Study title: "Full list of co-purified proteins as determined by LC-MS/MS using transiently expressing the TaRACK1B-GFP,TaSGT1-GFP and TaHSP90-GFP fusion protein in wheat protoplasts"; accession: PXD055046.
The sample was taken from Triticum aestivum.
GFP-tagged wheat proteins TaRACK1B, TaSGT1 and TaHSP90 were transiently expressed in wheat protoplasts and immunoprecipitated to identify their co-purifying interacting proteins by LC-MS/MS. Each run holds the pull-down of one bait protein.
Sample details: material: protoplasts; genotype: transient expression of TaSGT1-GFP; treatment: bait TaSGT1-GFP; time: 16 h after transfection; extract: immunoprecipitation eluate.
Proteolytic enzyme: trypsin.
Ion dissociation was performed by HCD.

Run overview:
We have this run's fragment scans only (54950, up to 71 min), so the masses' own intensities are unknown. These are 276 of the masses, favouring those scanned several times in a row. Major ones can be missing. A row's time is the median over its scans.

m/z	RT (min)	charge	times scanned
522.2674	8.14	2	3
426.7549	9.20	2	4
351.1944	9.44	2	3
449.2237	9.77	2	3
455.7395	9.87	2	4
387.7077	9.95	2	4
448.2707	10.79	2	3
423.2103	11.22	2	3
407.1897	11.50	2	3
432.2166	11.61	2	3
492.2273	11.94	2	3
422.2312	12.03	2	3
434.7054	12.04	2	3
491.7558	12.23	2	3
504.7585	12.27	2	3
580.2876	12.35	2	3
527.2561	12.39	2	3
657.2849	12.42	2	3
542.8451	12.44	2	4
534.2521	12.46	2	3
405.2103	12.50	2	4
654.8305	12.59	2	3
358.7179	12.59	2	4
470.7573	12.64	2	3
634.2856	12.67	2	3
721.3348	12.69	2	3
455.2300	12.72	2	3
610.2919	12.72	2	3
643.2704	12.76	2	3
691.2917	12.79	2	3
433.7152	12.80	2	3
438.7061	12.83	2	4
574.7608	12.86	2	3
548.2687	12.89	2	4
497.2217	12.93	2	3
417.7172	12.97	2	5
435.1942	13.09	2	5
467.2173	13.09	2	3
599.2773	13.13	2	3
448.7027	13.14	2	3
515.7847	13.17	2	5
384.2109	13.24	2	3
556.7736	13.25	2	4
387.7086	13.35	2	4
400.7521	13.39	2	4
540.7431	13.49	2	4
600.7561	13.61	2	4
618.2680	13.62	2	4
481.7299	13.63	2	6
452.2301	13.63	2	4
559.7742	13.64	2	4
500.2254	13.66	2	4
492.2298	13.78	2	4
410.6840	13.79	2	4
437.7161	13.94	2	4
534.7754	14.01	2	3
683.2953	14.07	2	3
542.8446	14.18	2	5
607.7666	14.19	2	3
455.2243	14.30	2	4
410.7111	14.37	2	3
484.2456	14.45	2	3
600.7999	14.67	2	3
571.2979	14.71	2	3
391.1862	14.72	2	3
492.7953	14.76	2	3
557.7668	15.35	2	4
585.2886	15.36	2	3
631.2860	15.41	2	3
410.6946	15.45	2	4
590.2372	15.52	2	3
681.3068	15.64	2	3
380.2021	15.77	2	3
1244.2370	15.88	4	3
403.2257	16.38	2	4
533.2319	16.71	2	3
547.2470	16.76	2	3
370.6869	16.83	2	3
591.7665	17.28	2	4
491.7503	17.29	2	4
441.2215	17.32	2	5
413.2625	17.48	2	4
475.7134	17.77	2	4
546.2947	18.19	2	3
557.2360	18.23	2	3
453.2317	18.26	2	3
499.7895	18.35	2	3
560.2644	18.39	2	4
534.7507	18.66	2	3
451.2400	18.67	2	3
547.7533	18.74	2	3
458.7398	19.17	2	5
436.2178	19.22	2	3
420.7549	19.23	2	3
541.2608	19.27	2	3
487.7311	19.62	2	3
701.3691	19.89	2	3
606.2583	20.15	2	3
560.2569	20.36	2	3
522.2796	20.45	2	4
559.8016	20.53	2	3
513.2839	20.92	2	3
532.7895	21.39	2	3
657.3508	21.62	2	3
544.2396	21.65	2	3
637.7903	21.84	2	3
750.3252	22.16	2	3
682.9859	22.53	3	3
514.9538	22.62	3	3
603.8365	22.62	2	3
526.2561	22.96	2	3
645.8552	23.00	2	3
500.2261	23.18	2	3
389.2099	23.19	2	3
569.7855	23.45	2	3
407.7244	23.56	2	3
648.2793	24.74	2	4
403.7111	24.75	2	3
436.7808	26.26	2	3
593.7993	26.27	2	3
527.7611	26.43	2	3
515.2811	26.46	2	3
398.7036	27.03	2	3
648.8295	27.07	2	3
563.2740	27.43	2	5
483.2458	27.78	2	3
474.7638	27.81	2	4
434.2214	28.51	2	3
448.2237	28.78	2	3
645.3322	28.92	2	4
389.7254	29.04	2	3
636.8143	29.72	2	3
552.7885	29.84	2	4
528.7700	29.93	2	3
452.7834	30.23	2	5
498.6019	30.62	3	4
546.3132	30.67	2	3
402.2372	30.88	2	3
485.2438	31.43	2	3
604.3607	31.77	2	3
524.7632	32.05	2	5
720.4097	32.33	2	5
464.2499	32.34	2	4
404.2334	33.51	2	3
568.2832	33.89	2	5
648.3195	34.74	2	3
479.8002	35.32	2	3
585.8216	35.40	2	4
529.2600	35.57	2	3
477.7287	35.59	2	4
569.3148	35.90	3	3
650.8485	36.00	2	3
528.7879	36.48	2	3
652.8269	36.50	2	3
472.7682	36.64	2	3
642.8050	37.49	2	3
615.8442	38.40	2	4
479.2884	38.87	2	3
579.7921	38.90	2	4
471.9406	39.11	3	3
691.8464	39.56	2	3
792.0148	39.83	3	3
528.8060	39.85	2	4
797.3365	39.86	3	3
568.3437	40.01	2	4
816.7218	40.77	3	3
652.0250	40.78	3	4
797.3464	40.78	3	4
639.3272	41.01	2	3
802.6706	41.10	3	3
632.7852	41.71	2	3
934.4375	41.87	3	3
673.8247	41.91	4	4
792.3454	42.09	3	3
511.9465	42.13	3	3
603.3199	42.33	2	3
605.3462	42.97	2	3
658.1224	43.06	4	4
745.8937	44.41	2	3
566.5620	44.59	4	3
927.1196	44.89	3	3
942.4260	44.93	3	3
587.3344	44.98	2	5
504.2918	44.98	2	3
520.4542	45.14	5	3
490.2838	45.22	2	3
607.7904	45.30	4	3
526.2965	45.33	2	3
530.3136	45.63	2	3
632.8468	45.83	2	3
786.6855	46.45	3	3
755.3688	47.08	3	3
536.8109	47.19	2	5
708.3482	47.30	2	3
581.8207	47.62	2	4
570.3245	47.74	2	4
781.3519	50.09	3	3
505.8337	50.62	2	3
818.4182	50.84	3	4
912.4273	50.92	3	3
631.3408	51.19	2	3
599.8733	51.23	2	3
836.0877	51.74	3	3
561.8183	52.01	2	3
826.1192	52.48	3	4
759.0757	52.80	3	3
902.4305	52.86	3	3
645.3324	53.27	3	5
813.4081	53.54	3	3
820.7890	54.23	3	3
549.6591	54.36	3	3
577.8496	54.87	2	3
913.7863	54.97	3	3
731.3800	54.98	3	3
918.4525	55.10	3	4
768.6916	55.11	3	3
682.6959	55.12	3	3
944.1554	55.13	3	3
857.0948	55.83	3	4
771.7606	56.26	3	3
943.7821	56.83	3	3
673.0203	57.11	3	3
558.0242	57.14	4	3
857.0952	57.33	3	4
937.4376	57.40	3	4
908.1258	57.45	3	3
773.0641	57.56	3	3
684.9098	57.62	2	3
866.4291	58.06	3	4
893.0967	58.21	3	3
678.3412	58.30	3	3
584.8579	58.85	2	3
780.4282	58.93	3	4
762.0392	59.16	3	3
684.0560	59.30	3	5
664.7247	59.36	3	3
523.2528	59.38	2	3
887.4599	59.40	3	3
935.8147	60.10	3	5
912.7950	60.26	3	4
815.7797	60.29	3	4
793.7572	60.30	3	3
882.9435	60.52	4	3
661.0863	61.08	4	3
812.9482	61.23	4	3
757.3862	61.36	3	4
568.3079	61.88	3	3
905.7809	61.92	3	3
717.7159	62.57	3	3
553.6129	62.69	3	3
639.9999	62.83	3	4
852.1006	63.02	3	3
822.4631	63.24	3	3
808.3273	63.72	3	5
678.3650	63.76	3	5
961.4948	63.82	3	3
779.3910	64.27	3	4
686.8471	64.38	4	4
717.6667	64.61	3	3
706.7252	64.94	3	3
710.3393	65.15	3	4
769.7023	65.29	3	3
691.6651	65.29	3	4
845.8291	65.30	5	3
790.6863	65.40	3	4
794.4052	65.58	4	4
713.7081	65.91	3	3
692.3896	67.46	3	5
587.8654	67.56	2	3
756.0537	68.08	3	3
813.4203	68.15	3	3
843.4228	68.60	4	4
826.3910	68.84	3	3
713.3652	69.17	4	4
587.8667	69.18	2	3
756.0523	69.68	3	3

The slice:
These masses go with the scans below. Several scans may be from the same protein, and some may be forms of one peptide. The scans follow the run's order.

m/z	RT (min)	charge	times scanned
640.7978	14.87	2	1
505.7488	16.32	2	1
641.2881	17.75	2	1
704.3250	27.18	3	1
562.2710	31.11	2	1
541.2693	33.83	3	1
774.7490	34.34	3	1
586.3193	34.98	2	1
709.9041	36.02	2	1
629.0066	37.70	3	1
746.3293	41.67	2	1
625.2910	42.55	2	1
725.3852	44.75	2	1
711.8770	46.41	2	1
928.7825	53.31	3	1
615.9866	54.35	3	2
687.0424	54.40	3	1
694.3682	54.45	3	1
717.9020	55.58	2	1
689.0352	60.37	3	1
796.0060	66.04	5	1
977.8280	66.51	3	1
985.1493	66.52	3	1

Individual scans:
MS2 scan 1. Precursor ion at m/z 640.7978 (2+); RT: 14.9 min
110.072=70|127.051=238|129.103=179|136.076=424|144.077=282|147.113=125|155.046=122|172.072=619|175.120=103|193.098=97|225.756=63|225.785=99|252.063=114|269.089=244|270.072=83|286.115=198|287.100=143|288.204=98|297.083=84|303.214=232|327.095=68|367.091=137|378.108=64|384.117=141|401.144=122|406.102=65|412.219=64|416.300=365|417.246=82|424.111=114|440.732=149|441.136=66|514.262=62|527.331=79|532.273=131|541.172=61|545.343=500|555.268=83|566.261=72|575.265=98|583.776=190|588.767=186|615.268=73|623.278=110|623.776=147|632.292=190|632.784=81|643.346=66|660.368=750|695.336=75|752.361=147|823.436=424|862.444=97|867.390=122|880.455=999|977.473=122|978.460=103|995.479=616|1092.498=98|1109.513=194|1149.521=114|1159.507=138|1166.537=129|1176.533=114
Ion assignments: 147.113 is y1+, 303.214 is y2+, 416.300 is y3+, 545.343 is y4+, 660.368 is y5+, 823.436 is y6+, 412.219 is y6++, 880.455 is y7+, 440.732 is y7++, 995.479 is y8+, 1109.513 is y9+, 555.268 is y9++, 1166.537 is y10+, 583.776 is y10++, 172.072 is b2+, 286.115 is b3+, 401.144 is b4+, 129.103 is y1-H2O+, 527.331 is y4-H2O+, 643.346 is y5-NH3+, 862.444 is y7-H2O+, 977.473 is y8-H2O+, 978.460 is y8-NH3+, 1092.498 is y9-NH3+, 1149.521 is y10-NH3+, 575.265 is y10-NH3++, 155.046 is b2-NH3+, 269.089 is b3-NH3+, 384.117 is b4-NH3+, 441.136 is b5-NH3+, 144.077 is a2+, 632.292 is p-NH3++, 287.100 is GND internal, 514.262 is DEIR internal, 136.076 is imm(Y)
Peptide: NGNDGYDEIRK
P(correct): 99%
Not ruled out: nothing close

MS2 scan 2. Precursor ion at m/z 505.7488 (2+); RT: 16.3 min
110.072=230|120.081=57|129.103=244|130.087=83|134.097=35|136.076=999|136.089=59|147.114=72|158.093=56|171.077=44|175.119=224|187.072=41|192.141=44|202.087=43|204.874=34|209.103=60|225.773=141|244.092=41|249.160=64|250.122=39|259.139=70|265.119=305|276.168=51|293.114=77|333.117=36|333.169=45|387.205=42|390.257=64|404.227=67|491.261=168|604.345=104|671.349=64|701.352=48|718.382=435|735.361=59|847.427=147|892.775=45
Ion assignments: 175.119 is y1+, 276.168 is y2+, 404.227 is y3+, 491.261 is y4+, 604.345 is y5+, 718.382 is y6+, 847.427 is y7+, 293.114 is b2+, 158.093 is y1-NH3+, 259.139 is y2-NH3+, 387.205 is y3-NH3+, 701.352 is y6-NH3+, 265.119 is a2+, 244.092 is EN internal, 136.076 is imm(Y)
Peptide: YENLSQTR
P(correct): 99%
Not ruled out: nothing close

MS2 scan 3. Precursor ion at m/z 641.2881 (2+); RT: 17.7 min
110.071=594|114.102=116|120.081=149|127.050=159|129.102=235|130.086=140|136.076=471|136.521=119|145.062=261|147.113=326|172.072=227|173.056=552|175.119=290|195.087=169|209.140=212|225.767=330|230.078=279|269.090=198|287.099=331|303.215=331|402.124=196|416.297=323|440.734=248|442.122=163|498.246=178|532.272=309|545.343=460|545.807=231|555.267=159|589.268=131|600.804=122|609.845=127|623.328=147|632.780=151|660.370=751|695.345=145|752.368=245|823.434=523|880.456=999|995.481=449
Relative to scan 1, the neutral mass is about 0.98 Da heavier. Shared peaks include scan 1's y3+, y4+, y5+, y6+, y7+, y7++, y8+ and y9++. Shifted by that mass: that scan's b2+ to 173.056, b3+ to 287.099, b4+ to 402.124.
Ion assignments: 147.113 is y1+, 303.215 is y2+, 416.297 is y3+, 545.343 is y4+, 660.370 is y5+, 823.434 is y6+, 880.456 is y7+, 440.734 is y7++, 995.481 is y8+, 498.246 is y8++, 555.267 is y9++, 173.056 is b2+, 287.099 is b3+, 402.124 is b4+, 129.102 is y1-H2O+, 130.086 is y1-NH3+, 269.090 is b3-H2O+, 442.122 is b5-NH3+, 145.062 is a2+, 632.780 is p-NH3++, 172.072 is GN internal, 230.078 is ND internal, 136.076 is imm(Y)
Peptide: N(+0.98)GNDGYDEIRK
P(correct): 95%
Not ruled out: nothing close

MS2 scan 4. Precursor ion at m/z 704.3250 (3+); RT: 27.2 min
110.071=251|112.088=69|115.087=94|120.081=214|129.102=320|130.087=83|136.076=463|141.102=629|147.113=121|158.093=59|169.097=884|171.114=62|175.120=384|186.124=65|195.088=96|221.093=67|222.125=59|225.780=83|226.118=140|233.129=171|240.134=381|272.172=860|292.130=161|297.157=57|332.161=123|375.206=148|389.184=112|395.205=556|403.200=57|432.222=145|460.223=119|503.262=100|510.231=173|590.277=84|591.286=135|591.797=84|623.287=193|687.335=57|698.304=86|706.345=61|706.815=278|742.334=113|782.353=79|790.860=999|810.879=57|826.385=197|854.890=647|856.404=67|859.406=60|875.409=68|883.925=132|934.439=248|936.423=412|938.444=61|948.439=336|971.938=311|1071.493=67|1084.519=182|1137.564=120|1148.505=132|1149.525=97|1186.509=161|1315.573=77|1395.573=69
Ion assignments: 175.120 is y1+, 395.205 is y3+, 510.231 is y4+, 1315.573 is y12+, 706.815 is y13++, 742.334 is y14++, 790.860 is y15++, 826.385 is y16++, 854.890 is y17++, 936.423 is y18++, 971.938 is y19++, 169.097 is b2+, 240.134 is b3+, 403.200 is b4+, 460.223 is b5+, 158.093 is y1-NH3+, 698.304 is y13-NH3++, 782.353 is y15-NH3++, 222.125 is b3-H2O+, 141.102 is a2+, 375.206 is a4+, 432.222 is a5+, 221.093 is YG internal, 226.118 is GAP internal, 292.130 is AYG internal, 297.157 is GAPA internal, 332.161 is PAY internal, 389.184 is PAYG internal, 112.088 is imm(R-NH3), 136.076 is imm(Y)
Peptide: APAYGAPAPAYGGGREDDYGR
P(correct): 99%
Not ruled out: nothing close

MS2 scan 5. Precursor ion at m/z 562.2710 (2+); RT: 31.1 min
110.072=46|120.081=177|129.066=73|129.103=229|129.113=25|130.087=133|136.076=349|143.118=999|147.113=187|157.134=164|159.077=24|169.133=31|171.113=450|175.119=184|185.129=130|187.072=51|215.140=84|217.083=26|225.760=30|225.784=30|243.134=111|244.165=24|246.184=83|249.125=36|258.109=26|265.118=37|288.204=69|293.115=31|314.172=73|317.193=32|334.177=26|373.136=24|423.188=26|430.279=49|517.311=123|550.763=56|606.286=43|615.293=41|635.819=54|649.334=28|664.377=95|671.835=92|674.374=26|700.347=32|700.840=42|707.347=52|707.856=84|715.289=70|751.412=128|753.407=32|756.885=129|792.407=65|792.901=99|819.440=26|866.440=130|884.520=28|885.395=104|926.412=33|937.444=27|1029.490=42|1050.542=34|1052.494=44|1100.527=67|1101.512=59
Ion assignments: 175.119 is y1+, 317.193 is y3+, 430.279 is y4+, 517.311 is y5+, 664.377 is y6+, 751.412 is y7+, 866.440 is y8+, 1052.494 is y10+, 129.066 is b2+, 258.109 is b3+, 373.136 is b4+, 120.081 is imm(F), 129.113 is imm(R)
Peptide: AGEDSFSLAAR
P(correct): 99%
Not ruled out: nothing close

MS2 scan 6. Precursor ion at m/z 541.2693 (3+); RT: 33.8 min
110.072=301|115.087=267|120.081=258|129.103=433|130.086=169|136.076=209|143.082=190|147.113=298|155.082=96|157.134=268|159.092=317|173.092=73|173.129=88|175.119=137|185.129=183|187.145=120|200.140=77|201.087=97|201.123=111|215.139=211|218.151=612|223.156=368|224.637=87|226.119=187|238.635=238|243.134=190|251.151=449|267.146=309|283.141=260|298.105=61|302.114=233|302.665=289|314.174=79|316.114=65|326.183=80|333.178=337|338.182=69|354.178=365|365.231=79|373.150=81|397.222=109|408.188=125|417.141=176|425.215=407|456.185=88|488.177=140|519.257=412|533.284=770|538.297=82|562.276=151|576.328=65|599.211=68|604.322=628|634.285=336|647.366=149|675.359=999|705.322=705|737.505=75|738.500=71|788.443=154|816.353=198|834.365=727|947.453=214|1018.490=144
Ion assignments: 147.113 is y1+, 218.151 is y2+, 333.178 is y3+, 519.257 is y4+, 634.285 is y5+, 705.322 is y6+, 834.365 is y7+, 947.453 is y8+, 1018.490 is y9+, 251.151 is b2+, 238.635 is b4++, 533.284 is b5+, 267.146 is b5++, 604.322 is b6+, 302.665 is b6++, 675.359 is b7+, 338.182 is b7++, 788.443 is b8+, 129.103 is y1-H2O+, 130.086 is y1-NH3+, 200.140 is y2-H2O+, 201.123 is y2-NH3+, 816.353 is y7-H2O+, 223.156 is a2+, 576.328 is a6+, 647.366 is a7+, 115.087 is AA-CO internal, 143.082 is AA internal, 157.134 is AL-CO internal, 173.092 is EA-CO internal, 185.129 is AL internal, 201.087 is EA internal, 215.139 is LE-CO internal, 226.119 is PQ internal, 243.134 is LE internal, 283.141 is PQG internal, 298.105 is EAD-H2O internal, 302.114 is DW internal, 314.174 is ALE internal, 316.114 is EAD internal, 354.178 is PQGA internal, 373.150 is ADW internal, 417.141 is DWD internal, 425.215 is PQGAA internal, 488.177 is ADWD internal, 538.297 is PQGAAL internal, 110.072 is imm(H), 159.092 is imm(W)
Peptide: HIPQGAALEADWDAK
P(correct): 99%
Not ruled out: nothing close

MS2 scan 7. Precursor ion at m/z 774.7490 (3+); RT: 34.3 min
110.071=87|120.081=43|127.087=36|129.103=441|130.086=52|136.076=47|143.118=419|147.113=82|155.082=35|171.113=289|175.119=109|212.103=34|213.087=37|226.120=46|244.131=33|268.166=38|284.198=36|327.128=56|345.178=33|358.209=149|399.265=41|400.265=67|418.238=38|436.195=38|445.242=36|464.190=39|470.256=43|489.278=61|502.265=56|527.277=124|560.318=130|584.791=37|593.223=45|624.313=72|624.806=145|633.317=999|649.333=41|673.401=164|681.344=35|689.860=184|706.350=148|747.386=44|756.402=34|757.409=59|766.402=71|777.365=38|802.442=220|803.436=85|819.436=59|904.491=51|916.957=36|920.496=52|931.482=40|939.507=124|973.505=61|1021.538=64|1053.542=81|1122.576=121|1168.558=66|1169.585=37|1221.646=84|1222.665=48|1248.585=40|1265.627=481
Ion assignments: 147.113 is y1+, 358.209 is y3+, 445.242 is y4+, 502.265 is y5+, 649.333 is y6+, 706.350 is y7+, 819.436 is y8+, 920.496 is y9+, 1021.538 is y10+, 1122.576 is y11+, 1221.646 is y12+, 973.505 is b9+, 939.507 is b18++, 129.103 is y1-H2O+, 130.086 is y1-NH3+, 244.131 is y2-NH3+, 120.081 is imm(F)
Peptide: SVTDKPTMIKVTTTIGFGSPNK
P(correct): 99%
Not ruled out: nothing close
Another precursor seems to contribute: GLLPDNHELAATAAR (2+), giving 171.113 is b2+, 175.119 is y1+, 284.198 is b3+, 489.278 is y5+, 560.318 is y6+, 673.401 is y7+, 802.442 is y8+, 1053.542 is y10+, 1265.627 is y12+

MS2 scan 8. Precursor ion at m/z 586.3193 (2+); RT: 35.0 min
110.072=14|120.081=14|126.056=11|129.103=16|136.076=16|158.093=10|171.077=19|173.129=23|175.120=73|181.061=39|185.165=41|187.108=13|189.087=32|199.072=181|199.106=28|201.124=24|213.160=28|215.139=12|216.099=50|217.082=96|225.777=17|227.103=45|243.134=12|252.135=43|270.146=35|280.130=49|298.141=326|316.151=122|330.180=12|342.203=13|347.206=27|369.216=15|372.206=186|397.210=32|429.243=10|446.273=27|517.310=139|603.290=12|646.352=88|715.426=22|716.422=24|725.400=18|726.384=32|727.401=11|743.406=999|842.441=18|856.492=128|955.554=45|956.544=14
Ion assignments: 175.120 is y1+, 347.206 is y3+, 446.273 is y4+, 517.310 is y5+, 646.352 is y6+, 743.406 is y7+, 372.206 is y7++, 856.492 is y8+, 955.554 is y9+, 217.082 is b2+, 316.151 is b3+, 158.093 is y1-NH3+, 330.180 is y3-NH3+, 725.400 is y7-H2O+, 726.384 is y7-NH3+, 199.072 is b2-H2O+, 298.141 is b3-H2O+, 189.087 is a2+, 173.129 is VT-CO internal, 185.165 is VL-CO internal, 187.108 is SV internal, 199.106 is PE-CO internal, 201.124 is VT internal, 213.160 is VL internal, 227.103 is PE internal, 397.210 is PEAV internal
Peptide: ESVLPEAVTAR
P(correct): 99%
Not ruled out: nothing close

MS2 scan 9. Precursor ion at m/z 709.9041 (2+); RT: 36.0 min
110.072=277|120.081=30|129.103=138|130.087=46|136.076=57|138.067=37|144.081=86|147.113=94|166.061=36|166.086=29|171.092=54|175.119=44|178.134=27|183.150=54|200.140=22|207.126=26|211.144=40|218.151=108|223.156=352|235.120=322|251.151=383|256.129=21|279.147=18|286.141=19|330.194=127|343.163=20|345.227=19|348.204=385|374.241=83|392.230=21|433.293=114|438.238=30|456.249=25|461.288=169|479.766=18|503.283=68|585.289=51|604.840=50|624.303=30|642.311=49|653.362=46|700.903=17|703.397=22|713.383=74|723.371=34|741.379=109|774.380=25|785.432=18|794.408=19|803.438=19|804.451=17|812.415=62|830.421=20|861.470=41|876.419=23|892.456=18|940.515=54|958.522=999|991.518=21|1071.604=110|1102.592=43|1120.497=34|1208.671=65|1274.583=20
Ion assignments: 147.113 is y1+, 218.151 is y2+, 374.241 is y4+, 503.283 is y5+, 703.397 is y7+, 804.451 is y8+, 861.470 is y9+, 958.522 is y10+, 479.766 is y10++, 1071.604 is y11+, 1208.671 is y12+, 604.840 is y12++, 653.362 is y13++, 211.144 is b2+, 348.204 is b3+, 461.288 is b4+, 803.438 is b8+, 1102.592 is b11+, 129.103 is y1-H2O+, 130.087 is y1-NH3+, 200.140 is y2-H2O+, 940.515 is y10-H2O+, 330.194 is b3-H2O+, 785.432 is b8-H2O+, 183.150 is a2+, 433.293 is a4+, 700.903 is p-H2O++, 207.126 is PH-CO internal, 223.156 is HL-CO internal, 235.120 is PH internal, 251.151 is HL internal, 256.129 is PGT internal, 286.141 is EGV internal, 343.163 is PGTS internal, 456.249 is PGTSI internal, 585.289 is PGTSIE internal, 110.072 is imm(H)
Peptide: LPHLPGTSIEGVAK
P(correct): 99%
Not ruled out: nothing close

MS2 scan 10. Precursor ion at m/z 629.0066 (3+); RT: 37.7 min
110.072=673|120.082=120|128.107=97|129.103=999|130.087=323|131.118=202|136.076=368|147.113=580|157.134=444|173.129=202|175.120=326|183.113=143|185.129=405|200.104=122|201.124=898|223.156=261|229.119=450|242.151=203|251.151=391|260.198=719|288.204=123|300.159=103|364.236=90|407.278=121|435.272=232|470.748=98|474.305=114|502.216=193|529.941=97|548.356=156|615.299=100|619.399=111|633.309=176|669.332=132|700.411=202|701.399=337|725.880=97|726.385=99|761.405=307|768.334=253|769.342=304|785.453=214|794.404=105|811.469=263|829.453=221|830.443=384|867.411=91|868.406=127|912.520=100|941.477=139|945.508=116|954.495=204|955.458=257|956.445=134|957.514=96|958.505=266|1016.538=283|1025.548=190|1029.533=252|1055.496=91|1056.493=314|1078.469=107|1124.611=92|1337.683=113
Ion assignments: 147.113 is y1+, 260.198 is y2+, 633.309 is y5+, 761.405 is y6+, 669.332 is y12++, 725.880 is y13++, 794.404 is y14++, 529.941 is y14+++, 185.129 is b2+, 435.272 is b4+, 548.356 is b5+, 619.399 is b6+, 954.495 is b9+, 1025.548 is b10+, 1124.611 is b11+, 129.103 is y1-H2O+, 130.087 is y1-NH3+, 615.299 is y5-H2O+, 157.134 is a2+, 407.278 is a4+, 242.151 is LAG internal, 364.236 is LLH internal, 502.216 is KEED internal, 110.072 is imm(H), 136.076 is imm(Y), 726.385 is y13++ iso1
Peptide: ALLHLAGYDAVKEEDLK
P(correct): 99%
Not ruled out: nothing close

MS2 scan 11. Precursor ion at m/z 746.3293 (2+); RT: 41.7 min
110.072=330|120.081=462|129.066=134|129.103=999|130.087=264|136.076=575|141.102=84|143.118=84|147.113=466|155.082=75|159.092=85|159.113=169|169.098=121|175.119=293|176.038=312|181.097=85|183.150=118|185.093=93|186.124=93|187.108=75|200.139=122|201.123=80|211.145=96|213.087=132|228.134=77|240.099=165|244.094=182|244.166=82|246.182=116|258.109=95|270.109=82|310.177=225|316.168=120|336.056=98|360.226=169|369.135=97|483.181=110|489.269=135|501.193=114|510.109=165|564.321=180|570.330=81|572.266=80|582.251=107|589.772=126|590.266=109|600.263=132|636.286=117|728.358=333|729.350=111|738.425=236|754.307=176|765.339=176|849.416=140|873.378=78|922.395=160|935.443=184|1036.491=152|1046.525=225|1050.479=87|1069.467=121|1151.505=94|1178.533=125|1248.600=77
Ion assignments: 175.119 is y1+, 765.339 is y6+, 935.443 is y8+, 1036.491 is y9+, 129.066 is b2+, 244.094 is b3+, 159.092 is imm(W)
Peptide: GADPDTGLEGSMWR
P(correct): 90%
Not ruled out: nothing close

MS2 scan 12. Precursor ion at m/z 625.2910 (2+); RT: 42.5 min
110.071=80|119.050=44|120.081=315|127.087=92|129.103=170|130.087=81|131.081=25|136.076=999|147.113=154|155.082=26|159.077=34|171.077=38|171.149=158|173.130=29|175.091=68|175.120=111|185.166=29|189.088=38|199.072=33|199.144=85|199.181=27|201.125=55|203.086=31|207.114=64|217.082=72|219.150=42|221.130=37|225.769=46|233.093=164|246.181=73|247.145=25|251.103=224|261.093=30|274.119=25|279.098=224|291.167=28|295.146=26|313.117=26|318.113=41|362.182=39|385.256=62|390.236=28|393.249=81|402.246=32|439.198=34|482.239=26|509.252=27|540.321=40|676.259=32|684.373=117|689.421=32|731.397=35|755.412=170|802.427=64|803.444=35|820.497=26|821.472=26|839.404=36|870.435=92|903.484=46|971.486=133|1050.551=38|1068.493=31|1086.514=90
Ion assignments: 147.113 is y1+, 246.181 is y2+, 393.249 is y3+, 540.321 is y4+, 684.373 is y6+, 755.412 is y7+, 870.435 is y8+, 971.486 is y9+, 1086.514 is y10+, 279.098 is b2+, 129.103 is y1-H2O+, 130.087 is y1-NH3+, 1068.493 is y10-H2O+, 251.103 is a2+, 189.088 is DT-CO internal, 199.072 is DT-H2O internal, 217.082 is DT internal, 219.150 is FV-CO internal, 247.145 is FV internal, 295.146 is FF internal, 439.198 is GSFF internal, 120.081 is imm(F), 136.076 is imm(Y)
Peptide: YDTDAGSFFVK
P(correct): 99%
Not ruled out: nothing close

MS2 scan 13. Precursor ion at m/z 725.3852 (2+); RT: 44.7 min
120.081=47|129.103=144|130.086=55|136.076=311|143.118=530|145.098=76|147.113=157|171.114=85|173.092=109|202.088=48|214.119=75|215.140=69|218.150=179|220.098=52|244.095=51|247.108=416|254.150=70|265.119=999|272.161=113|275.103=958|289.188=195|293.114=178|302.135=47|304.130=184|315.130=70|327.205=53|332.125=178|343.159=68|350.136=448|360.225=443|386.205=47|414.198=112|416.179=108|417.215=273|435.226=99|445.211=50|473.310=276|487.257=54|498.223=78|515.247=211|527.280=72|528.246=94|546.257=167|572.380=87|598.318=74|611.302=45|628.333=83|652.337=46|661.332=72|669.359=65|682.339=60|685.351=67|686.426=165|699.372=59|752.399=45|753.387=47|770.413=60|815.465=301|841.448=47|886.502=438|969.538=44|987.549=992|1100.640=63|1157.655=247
Ion assignments: 147.113 is y1+, 218.150 is y2+, 289.188 is y3+, 360.225 is y4+, 473.310 is y5+, 572.380 is y6+, 686.426 is y7+, 815.465 is y8+, 886.502 is y9+, 987.549 is y10+, 1100.640 is y11+, 1157.655 is y12+, 293.114 is b2+, 350.136 is b3+, 129.103 is y1-H2O+, 130.086 is y1-NH3+, 272.161 is y3-NH3+, 969.538 is y10-H2O+, 275.103 is b2-H2O+, 332.125 is b3-H2O+, 445.211 is b4-H2O+, 546.257 is b5-H2O+, 265.119 is a2+, 143.118 is GI-CO internal, 145.098 is TA-CO internal, 171.114 is GI internal, 173.092 is TA internal, 214.119 is NV internal, 215.140 is IT internal, 244.095 is EN internal, 302.135 is TAE internal, 315.130 is AEN internal, 327.205 is NVI internal, 343.159 is ENV internal, 414.198 is AENV internal, 416.179 is TAEN internal, 435.226 is YGIT internal, 136.076 is imm(Y)
Peptide: EYGITAENVIAAAK
P(correct): 99%
Not ruled out: nothing close

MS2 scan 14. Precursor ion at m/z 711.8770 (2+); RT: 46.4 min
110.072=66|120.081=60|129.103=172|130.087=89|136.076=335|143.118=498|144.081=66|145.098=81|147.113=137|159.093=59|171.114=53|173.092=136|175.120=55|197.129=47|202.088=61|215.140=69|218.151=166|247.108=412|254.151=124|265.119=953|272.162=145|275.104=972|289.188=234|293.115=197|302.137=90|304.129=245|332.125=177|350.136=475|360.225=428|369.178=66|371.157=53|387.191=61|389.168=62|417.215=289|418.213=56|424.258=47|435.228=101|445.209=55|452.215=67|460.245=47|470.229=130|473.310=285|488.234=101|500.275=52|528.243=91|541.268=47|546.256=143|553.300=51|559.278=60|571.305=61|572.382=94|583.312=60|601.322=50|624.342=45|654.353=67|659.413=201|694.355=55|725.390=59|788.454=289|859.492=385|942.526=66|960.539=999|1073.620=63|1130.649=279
Ion assignments: 147.113 is y1+, 218.151 is y2+, 289.188 is y3+, 360.225 is y4+, 473.310 is y5+, 572.382 is y6+, 659.413 is y7+, 788.454 is y8+, 859.492 is y9+, 960.539 is y10+, 1073.620 is y11+, 1130.649 is y12+, 293.115 is b2+, 350.136 is b3+, 129.103 is y1-H2O+, 130.087 is y1-NH3+, 272.162 is y3-NH3+, 942.526 is y10-H2O+, 275.104 is b2-H2O+, 332.125 is b3-H2O+, 445.209 is b4-H2O+, 546.256 is b5-H2O+, 265.119 is a2+, 143.118 is GI-CO internal, 145.098 is TA-CO internal, 171.114 is GI internal, 173.092 is TA internal, 197.129 is IT-H2O internal, 215.140 is IT internal, 302.137 is TAE internal, 387.191 is AESV internal, 389.168 is TAES internal, 435.228 is YGIT internal, 136.076 is imm(Y)
Peptide: EYGITAESVIAAAK
P(correct): 99%
Not ruled out: nothing close

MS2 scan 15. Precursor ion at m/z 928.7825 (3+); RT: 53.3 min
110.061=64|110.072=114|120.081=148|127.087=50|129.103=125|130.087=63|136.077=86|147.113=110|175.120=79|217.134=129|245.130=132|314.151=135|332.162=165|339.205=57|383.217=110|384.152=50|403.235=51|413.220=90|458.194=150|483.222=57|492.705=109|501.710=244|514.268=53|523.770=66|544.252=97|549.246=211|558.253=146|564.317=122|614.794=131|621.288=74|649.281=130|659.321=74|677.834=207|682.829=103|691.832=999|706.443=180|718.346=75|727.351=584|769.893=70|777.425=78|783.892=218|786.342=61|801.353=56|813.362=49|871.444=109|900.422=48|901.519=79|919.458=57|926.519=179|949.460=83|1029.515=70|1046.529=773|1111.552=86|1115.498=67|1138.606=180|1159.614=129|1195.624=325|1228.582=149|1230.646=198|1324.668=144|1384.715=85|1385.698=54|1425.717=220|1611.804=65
Ion assignments: none made
Peptide: no reliable match

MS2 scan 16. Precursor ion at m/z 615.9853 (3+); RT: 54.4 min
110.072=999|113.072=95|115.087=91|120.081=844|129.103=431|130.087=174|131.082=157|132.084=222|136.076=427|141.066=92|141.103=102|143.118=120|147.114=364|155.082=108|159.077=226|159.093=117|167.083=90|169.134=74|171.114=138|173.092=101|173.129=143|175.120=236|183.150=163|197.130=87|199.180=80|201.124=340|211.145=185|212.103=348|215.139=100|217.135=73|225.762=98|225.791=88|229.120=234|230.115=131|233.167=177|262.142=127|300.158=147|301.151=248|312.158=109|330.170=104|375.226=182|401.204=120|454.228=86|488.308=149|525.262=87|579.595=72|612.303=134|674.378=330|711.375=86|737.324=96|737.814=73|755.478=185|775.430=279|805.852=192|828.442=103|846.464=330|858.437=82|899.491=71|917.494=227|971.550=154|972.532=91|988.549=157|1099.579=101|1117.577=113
Ion assignments: 147.114 is y1+, 262.142 is y2+, 375.226 is y3+, 488.308 is y4+, 674.378 is y6+, 775.430 is y7+, 846.464 is y8+, 917.494 is y9+, 988.549 is y10+, 1117.577 is y11+, 159.077 is b2+, 230.115 is b3+, 301.151 is b4+, 858.437 is b9+, 129.103 is y1-H2O+, 130.087 is y1-NH3+, 828.442 is y8-H2O+, 899.491 is y9-H2O+, 1099.579 is y11-H2O+, 141.066 is b2-H2O+, 212.103 is b3-H2O+, 612.303 is b7-H2O+, 711.375 is b8-H2O+, 131.082 is a2+, 300.158 is AVE internal, 312.158 is VET-H2O internal, 330.170 is VET internal, 401.204 is AVET internal
Peptide: ASAAVETVEAAATGELLDK
P(correct): 99%
Not ruled out: nothing close

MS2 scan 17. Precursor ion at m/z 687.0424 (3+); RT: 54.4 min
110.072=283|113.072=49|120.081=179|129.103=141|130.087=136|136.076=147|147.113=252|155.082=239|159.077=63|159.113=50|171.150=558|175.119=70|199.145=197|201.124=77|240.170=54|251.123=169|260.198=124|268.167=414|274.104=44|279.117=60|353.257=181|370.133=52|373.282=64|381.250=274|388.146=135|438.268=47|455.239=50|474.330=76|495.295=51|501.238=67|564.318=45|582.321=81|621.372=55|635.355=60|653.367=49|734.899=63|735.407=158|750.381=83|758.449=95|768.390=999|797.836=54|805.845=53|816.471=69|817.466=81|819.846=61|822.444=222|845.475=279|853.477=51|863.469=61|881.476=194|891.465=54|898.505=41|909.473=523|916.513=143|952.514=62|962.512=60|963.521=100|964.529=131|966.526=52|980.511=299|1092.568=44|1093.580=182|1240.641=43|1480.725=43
Ion assignments: 147.113 is y1+, 260.198 is y2+, 373.282 is y3+, 474.330 is y4+, 621.372 is y5+, 735.407 is y6+, 822.444 is y7+, 909.473 is y8+, 455.239 is y8++, 980.511 is y9+, 1480.725 is y15+, 199.145 is b2+, 966.526 is b11+, 129.103 is y1-H2O+, 130.087 is y1-NH3+, 845.475 is y8-CH4SO+, 891.465 is y8-H2O+, 916.513 is y9-CH4SO+, 962.512 is y9-H2O+, 171.150 is a2+, 268.167 is PGL internal, 274.104 is SAD internal, 381.250 is PGLI internal, 495.295 is PGLIGG internal
Peptide: VVPGLIGGSADLASSNM(+15.99)TLLK
P(correct): 99%
Not ruled out: nothing close

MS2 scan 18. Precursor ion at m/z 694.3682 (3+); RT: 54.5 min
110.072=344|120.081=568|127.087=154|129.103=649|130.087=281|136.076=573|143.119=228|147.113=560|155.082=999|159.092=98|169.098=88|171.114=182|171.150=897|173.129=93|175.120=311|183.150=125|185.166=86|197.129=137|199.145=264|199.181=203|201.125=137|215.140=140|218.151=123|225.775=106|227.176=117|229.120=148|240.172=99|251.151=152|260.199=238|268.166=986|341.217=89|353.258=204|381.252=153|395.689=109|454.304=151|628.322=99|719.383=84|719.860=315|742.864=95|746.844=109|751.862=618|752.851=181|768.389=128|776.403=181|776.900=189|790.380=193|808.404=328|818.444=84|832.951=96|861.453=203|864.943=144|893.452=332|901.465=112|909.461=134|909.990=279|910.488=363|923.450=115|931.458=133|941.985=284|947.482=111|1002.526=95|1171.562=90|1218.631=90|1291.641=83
Ion assignments: 147.113 is y1+, 260.199 is y2+, 909.461 is y8+, 751.862 is y15++, 808.404 is y16++, 864.943 is y17++, 893.452 is y18++, 941.985 is y19++, 628.322 is y19+++, 199.145 is b2+, 129.103 is y1-H2O+, 130.087 is y1-NH3+, 719.860 is y15-CH4SO++, 742.864 is y15-H2O++, 776.403 is y16-CH4SO++, 832.951 is y17-CH4SO++, 861.453 is y18-CH4SO++, 909.990 is y19-CH4SO++, 171.150 is a2+, 268.166 is PGL internal, 341.217 is GLIG internal, 381.252 is PGLI internal, 776.900 is y16-CH4SO++ iso1, 910.488 is y19-CH4SO++ iso1
Peptide: VVPGLIGGSADLASSNM(+15.99)TLLK, carrying a sodium ion in place of a proton (+21.982 Da) at an undetermined site
P(correct): 40%
Not ruled out: nothing close

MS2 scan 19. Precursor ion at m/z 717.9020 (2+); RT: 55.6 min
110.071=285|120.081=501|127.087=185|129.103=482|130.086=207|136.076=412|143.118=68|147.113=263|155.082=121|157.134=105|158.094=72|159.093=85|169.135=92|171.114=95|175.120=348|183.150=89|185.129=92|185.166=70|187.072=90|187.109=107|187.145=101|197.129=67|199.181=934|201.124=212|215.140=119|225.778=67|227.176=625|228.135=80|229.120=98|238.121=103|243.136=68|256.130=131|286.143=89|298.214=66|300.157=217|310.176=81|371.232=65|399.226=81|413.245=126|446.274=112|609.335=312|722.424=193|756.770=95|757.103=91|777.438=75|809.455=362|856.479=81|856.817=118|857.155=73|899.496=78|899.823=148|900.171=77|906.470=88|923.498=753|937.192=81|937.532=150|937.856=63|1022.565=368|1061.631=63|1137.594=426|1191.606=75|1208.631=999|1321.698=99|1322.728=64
Ion assignments: 175.120 is y1+, 446.274 is y4+, 609.335 is y5+, 722.424 is y6+, 809.455 is y7+, 923.498 is y8+, 1022.565 is y9+, 1137.594 is y10+, 1208.631 is y11+, 227.176 is b2+, 298.214 is b3+, 413.245 is b4+, 158.094 is y1-NH3+, 906.470 is y8-NH3+, 1191.606 is y11-NH3+, 199.181 is a2+, 157.134 is LA-CO internal, 185.129 is LA internal, 187.072 is AD internal, 201.124 is SI internal, 286.143 is ADV internal, 300.157 is LAD internal, 399.226 is LADV internal, 136.076 is imm(Y)
Peptide: ILADVNSIYSALR
P(correct): 99%
Not ruled out: nothing close

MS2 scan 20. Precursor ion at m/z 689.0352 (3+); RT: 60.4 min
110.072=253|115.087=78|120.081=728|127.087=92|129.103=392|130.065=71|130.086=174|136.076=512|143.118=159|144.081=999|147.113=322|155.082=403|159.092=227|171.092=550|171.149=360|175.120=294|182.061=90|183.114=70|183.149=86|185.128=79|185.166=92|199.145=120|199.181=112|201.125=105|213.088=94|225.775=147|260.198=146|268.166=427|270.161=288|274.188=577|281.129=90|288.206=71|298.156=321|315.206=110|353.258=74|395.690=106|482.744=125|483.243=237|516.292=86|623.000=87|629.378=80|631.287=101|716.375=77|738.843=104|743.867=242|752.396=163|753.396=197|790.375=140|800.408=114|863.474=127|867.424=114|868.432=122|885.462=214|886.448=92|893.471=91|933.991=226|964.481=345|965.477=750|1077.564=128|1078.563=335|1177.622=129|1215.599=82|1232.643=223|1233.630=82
Ion assignments: 147.113 is y1+, 260.198 is y2+, 743.867 is y15++, 800.408 is y16++, 885.462 is y18++, 933.991 is y19++, 199.145 is b2+, 129.103 is y1-H2O+, 130.086 is y1-NH3+, 171.149 is a2+
Peptide: VVPGLIGGSADLASSNMTLLK with a sodium ion in place of a proton (+21.982 Da); the site is not settled
P(correct): 40%
Not ruled out: nothing close

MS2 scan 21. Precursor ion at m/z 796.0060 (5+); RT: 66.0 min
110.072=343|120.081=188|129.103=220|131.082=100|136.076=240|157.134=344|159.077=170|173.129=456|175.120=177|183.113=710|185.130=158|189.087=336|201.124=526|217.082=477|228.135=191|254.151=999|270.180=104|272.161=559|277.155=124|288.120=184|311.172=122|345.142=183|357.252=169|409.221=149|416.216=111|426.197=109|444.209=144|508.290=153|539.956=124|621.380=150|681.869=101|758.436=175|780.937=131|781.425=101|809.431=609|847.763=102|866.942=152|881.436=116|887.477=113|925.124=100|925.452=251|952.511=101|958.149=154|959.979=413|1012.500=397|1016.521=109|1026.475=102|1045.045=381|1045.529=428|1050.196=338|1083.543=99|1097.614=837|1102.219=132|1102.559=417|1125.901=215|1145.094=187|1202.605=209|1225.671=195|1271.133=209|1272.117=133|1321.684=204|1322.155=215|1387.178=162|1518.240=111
Ion assignments: 175.120 is y1+, 409.221 is y3+, 508.290 is y4+, 621.380 is y5+, 758.436 is y6+, 887.477 is y7+, 1097.614 is y9+, 1225.671 is y10+, 681.869 is y11++, 809.431 is y14++, 539.956 is y14+++, 866.942 is y15++, 959.979 is y17++, 1016.521 is y18++, 1145.094 is y21++, 1202.605 is y22++, 1271.133 is y23++, 847.763 is y23+++, 881.436 is y24+++, 1387.178 is y25++, 925.124 is y25+++, 958.149 is y26+++, 1518.240 is y27++, 1012.500 is y27+++, 1050.196 is y28+++, 1102.219 is y30+++, 1125.901 is y31+++, 201.124 is b2+, 272.161 is b3+, 183.113 is b2-H2O+, 254.151 is b3-H2O+, 173.129 is a2+, 131.082 is SA-CO internal, 157.134 is AL-CO internal, 159.077 is SA internal, 185.130 is AL internal, 189.087 is SE-CO internal, 217.082 is SE internal, 228.135 is AGV internal, 270.180 is GVI internal, 277.155 is IY internal, 288.120 is SEA internal, 345.142 is SEAG internal, 110.072 is imm(H), 120.081 is imm(F), 136.076 is imm(Y), 925.452 is y25+++ iso1, 1102.559 is y30+++ iso1
Peptide: ISALSEAGVIYVMTHDSIGLGEDGPTHQPIEHLVSFR
P(correct): 99%
Not ruled out: nothing close

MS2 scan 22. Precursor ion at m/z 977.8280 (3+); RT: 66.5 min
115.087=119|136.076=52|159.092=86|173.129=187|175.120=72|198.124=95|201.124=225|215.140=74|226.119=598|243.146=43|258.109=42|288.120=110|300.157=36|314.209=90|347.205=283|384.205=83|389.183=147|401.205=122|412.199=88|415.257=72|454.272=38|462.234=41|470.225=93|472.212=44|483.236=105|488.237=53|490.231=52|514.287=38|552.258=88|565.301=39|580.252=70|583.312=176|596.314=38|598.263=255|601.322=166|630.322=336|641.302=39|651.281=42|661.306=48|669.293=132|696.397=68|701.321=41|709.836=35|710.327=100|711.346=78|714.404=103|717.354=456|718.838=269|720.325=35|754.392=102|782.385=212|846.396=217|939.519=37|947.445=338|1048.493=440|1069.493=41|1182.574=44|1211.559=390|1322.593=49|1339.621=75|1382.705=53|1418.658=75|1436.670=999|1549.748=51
Ion assignments: 175.120 is y1+, 347.205 is y3+, 462.234 is y4+, 630.322 is y6+, 717.354 is y7+, 846.396 is y8+, 947.445 is y9+, 1048.493 is y10+, 1211.559 is y11+, 1339.621 is y12+, 1436.670 is y13+, 718.838 is y13++, 1549.748 is y14+, 201.124 is b2+, 314.209 is b3+, 415.257 is b4+, 601.322 is b6+, 714.404 is b7+, 939.519 is b10+, 1382.705 is b14+, 1322.593 is y12-NH3+, 661.306 is y12-H2O++, 1418.658 is y13-H2O+, 709.836 is y13-H2O++, 710.327 is y13-NH3++, 454.272 is b5-H2O+, 583.312 is b6-H2O+, 696.397 is b7-H2O+, 173.129 is a2+, 198.124 is PQ-CO internal, 215.140 is IT internal, 226.119 is PQ internal, 258.109 is ADA internal, 288.120 is TGE internal, 300.157 is GEL internal, 389.183 is PQY internal, 401.205 is ITGE internal, 412.199 is PAGW internal, 483.236 is PAGWA internal, 490.231 is PQYT internal, 598.263 is PAGWAD internal, 720.325 is PQYTTE internal, 136.076 is imm(Y), 159.092 is imm(W)
Peptide: SIITGELPAGWADALPQYTTESPADATR
P(correct): 90%
Not ruled out: nothing close

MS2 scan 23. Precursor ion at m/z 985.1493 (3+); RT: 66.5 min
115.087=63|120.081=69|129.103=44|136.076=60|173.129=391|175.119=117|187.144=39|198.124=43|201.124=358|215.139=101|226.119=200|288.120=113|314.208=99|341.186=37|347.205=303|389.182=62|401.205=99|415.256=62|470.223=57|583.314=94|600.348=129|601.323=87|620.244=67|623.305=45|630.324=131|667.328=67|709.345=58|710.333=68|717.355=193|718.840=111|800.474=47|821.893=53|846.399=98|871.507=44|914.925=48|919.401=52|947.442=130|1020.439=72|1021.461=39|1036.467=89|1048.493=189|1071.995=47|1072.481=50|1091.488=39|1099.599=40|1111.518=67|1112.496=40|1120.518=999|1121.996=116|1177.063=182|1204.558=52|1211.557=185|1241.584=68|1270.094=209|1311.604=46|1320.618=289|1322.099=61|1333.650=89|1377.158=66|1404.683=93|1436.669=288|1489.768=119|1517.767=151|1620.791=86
Relative to scan 22, this peptide measures about 21.96 Da heavier. The peaks in common include that scan's y6+, y7+, y8+, y9+, y10+, y11+, y13+ and y13++. Shifted by that mass: that scan's b14+ to 1404.683.
Ion assignments: 175.119 is y1+, 347.205 is y3+, 630.324 is y6+, 717.355 is y7+, 846.399 is y8+, 947.442 is y9+, 1048.493 is y10+, 1211.557 is y11+, 1436.669 is y13+, 718.840 is y13++, 1620.791 is y15+, 914.925 is y17++, 1036.467 is y19++, 1071.995 is y20++, 1120.518 is y21++, 1177.063 is y22++, 1241.584 is y23++, 1270.094 is y24++, 1320.618 is y25++, 1377.158 is y26++, 201.124 is b2+, 314.208 is b3+, 415.256 is b4+, 601.323 is b6+, 1333.650 is b13+, 1404.683 is b14+, 1517.767 is b15+, 1111.518 is y21-H2O++, 1311.604 is y25-H2O++, 583.314 is b6-H2O+, 173.129 is a2+, 1489.768 is a15+, 187.144 is IT-CO internal, 198.124 is PQ-CO internal, 215.139 is IT internal, 226.119 is PQ internal, 288.120 is TGE internal, 389.182 is PQY internal, 401.205 is ITGE internal, 620.244 is PAGWAD(+21.98) internal, 136.076 is imm(Y)
Peptide: SIITGELPAGWADALPQYTTESPADATR with a sodium ion in place of a proton (+21.982 Da); the site is not settled
P(correct): 90%
Not ruled out: nothing close

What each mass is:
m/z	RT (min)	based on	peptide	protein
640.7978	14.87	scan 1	NGNDGYDEIRK	transketolase (A0A3B6TID0)
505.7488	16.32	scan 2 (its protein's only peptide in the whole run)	YENLSQTR	LisH domain-containing protein (A0A9R1HHK4) (rests on one peptide)
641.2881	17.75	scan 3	N(+0.98)GNDGYDEIRK	transketolase (A0A3B6TID0)
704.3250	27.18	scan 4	APAYGAPAPAYGGGREDDYGR	PH domain-containing protein (A0A9R1F290)
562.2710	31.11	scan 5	AGEDSFSLAAR	PH domain-containing protein (A0A9R1F290)
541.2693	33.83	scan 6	HIPQGAALEADWDAK	transketolase (A0A3B6TID0)
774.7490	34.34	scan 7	SVTDKPTMIKVTTTIGFGSPNK	transketolase (A0A3B6TID0)
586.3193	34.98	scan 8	ESVLPEAVTAR	transketolase (A0A3B6TID0)
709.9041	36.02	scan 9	LPHLPGTSIEGVAK	transketolase (A0A3B6TID0)
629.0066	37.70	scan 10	ALLHLAGYDAVKEEDLK	transketolase (A0A3B6TID0)
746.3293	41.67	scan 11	GADPDTGLEGSMWR	C3H1-type domain-containing protein (A0A3B6EE45)
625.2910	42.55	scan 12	YDTDAGSFFVK	-
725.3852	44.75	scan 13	EYGITAENVIAAAK	transketolase (A0A3B6TID0)
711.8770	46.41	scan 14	EYGITAESVIAAAK	a variant or close relative of transketolase (A0A3B6TID0)
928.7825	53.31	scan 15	unlabelled	-
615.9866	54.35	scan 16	ASAAVETVEAAATGELLDK	transketolase (A0A3B6TID0)
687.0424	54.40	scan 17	VVPGLIGGSADLASSNM(+15.99)TLLK	transketolase (A0A3B6TID0)
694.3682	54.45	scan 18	VVPGLIGGSADLASSNM(+15.99)TLLK with a sodium ion in place of a proton (+21.982 Da) (unlocalised) (only a guess)	transketolase (A0A3B6TID0), if the peptide is right
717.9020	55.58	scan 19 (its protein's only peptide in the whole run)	ILADVNSIYSALR	Elongation factor-like 1 (A0A3B6KNT1) (rests on one peptide)
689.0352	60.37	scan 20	VVPGLIGGSADLASSNMTLLK with a sodium ion in place of a proton (+21.982 Da); the site is not settled (only a guess)	transketolase (A0A3B6TID0), if the peptide is right
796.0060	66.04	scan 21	ISALSEAGVIYVMTHDSIGLGEDGPTHQPIEHLVSFR	transketolase (A0A3B6TID0)
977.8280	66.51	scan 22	SIITGELPAGWADALPQYTTESPADATR	transketolase (A0A3B6TID0)
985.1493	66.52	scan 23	SIITGELPAGWADALPQYTTESPADATR + a sodium ion in place of a proton (+21.982 Da) (site open)	transketolase (A0A3B6TID0)

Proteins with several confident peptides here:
- Scans 1, 3, 6, 7, 8, 9, 10, 13, 14, 16, 17, 21, 22 and 23: 12 peptides of transketolase (LOC123165497, A0A3B6TID0) or of its close relatives. Scans 18 and 20 may belong here too.
- Scans 4 and 5: 2 peptides of PH domain-containing protein (CFC21_034013, A0A9R1F290). These scans cover residues 88-108 and 197-207 of its 362 residues.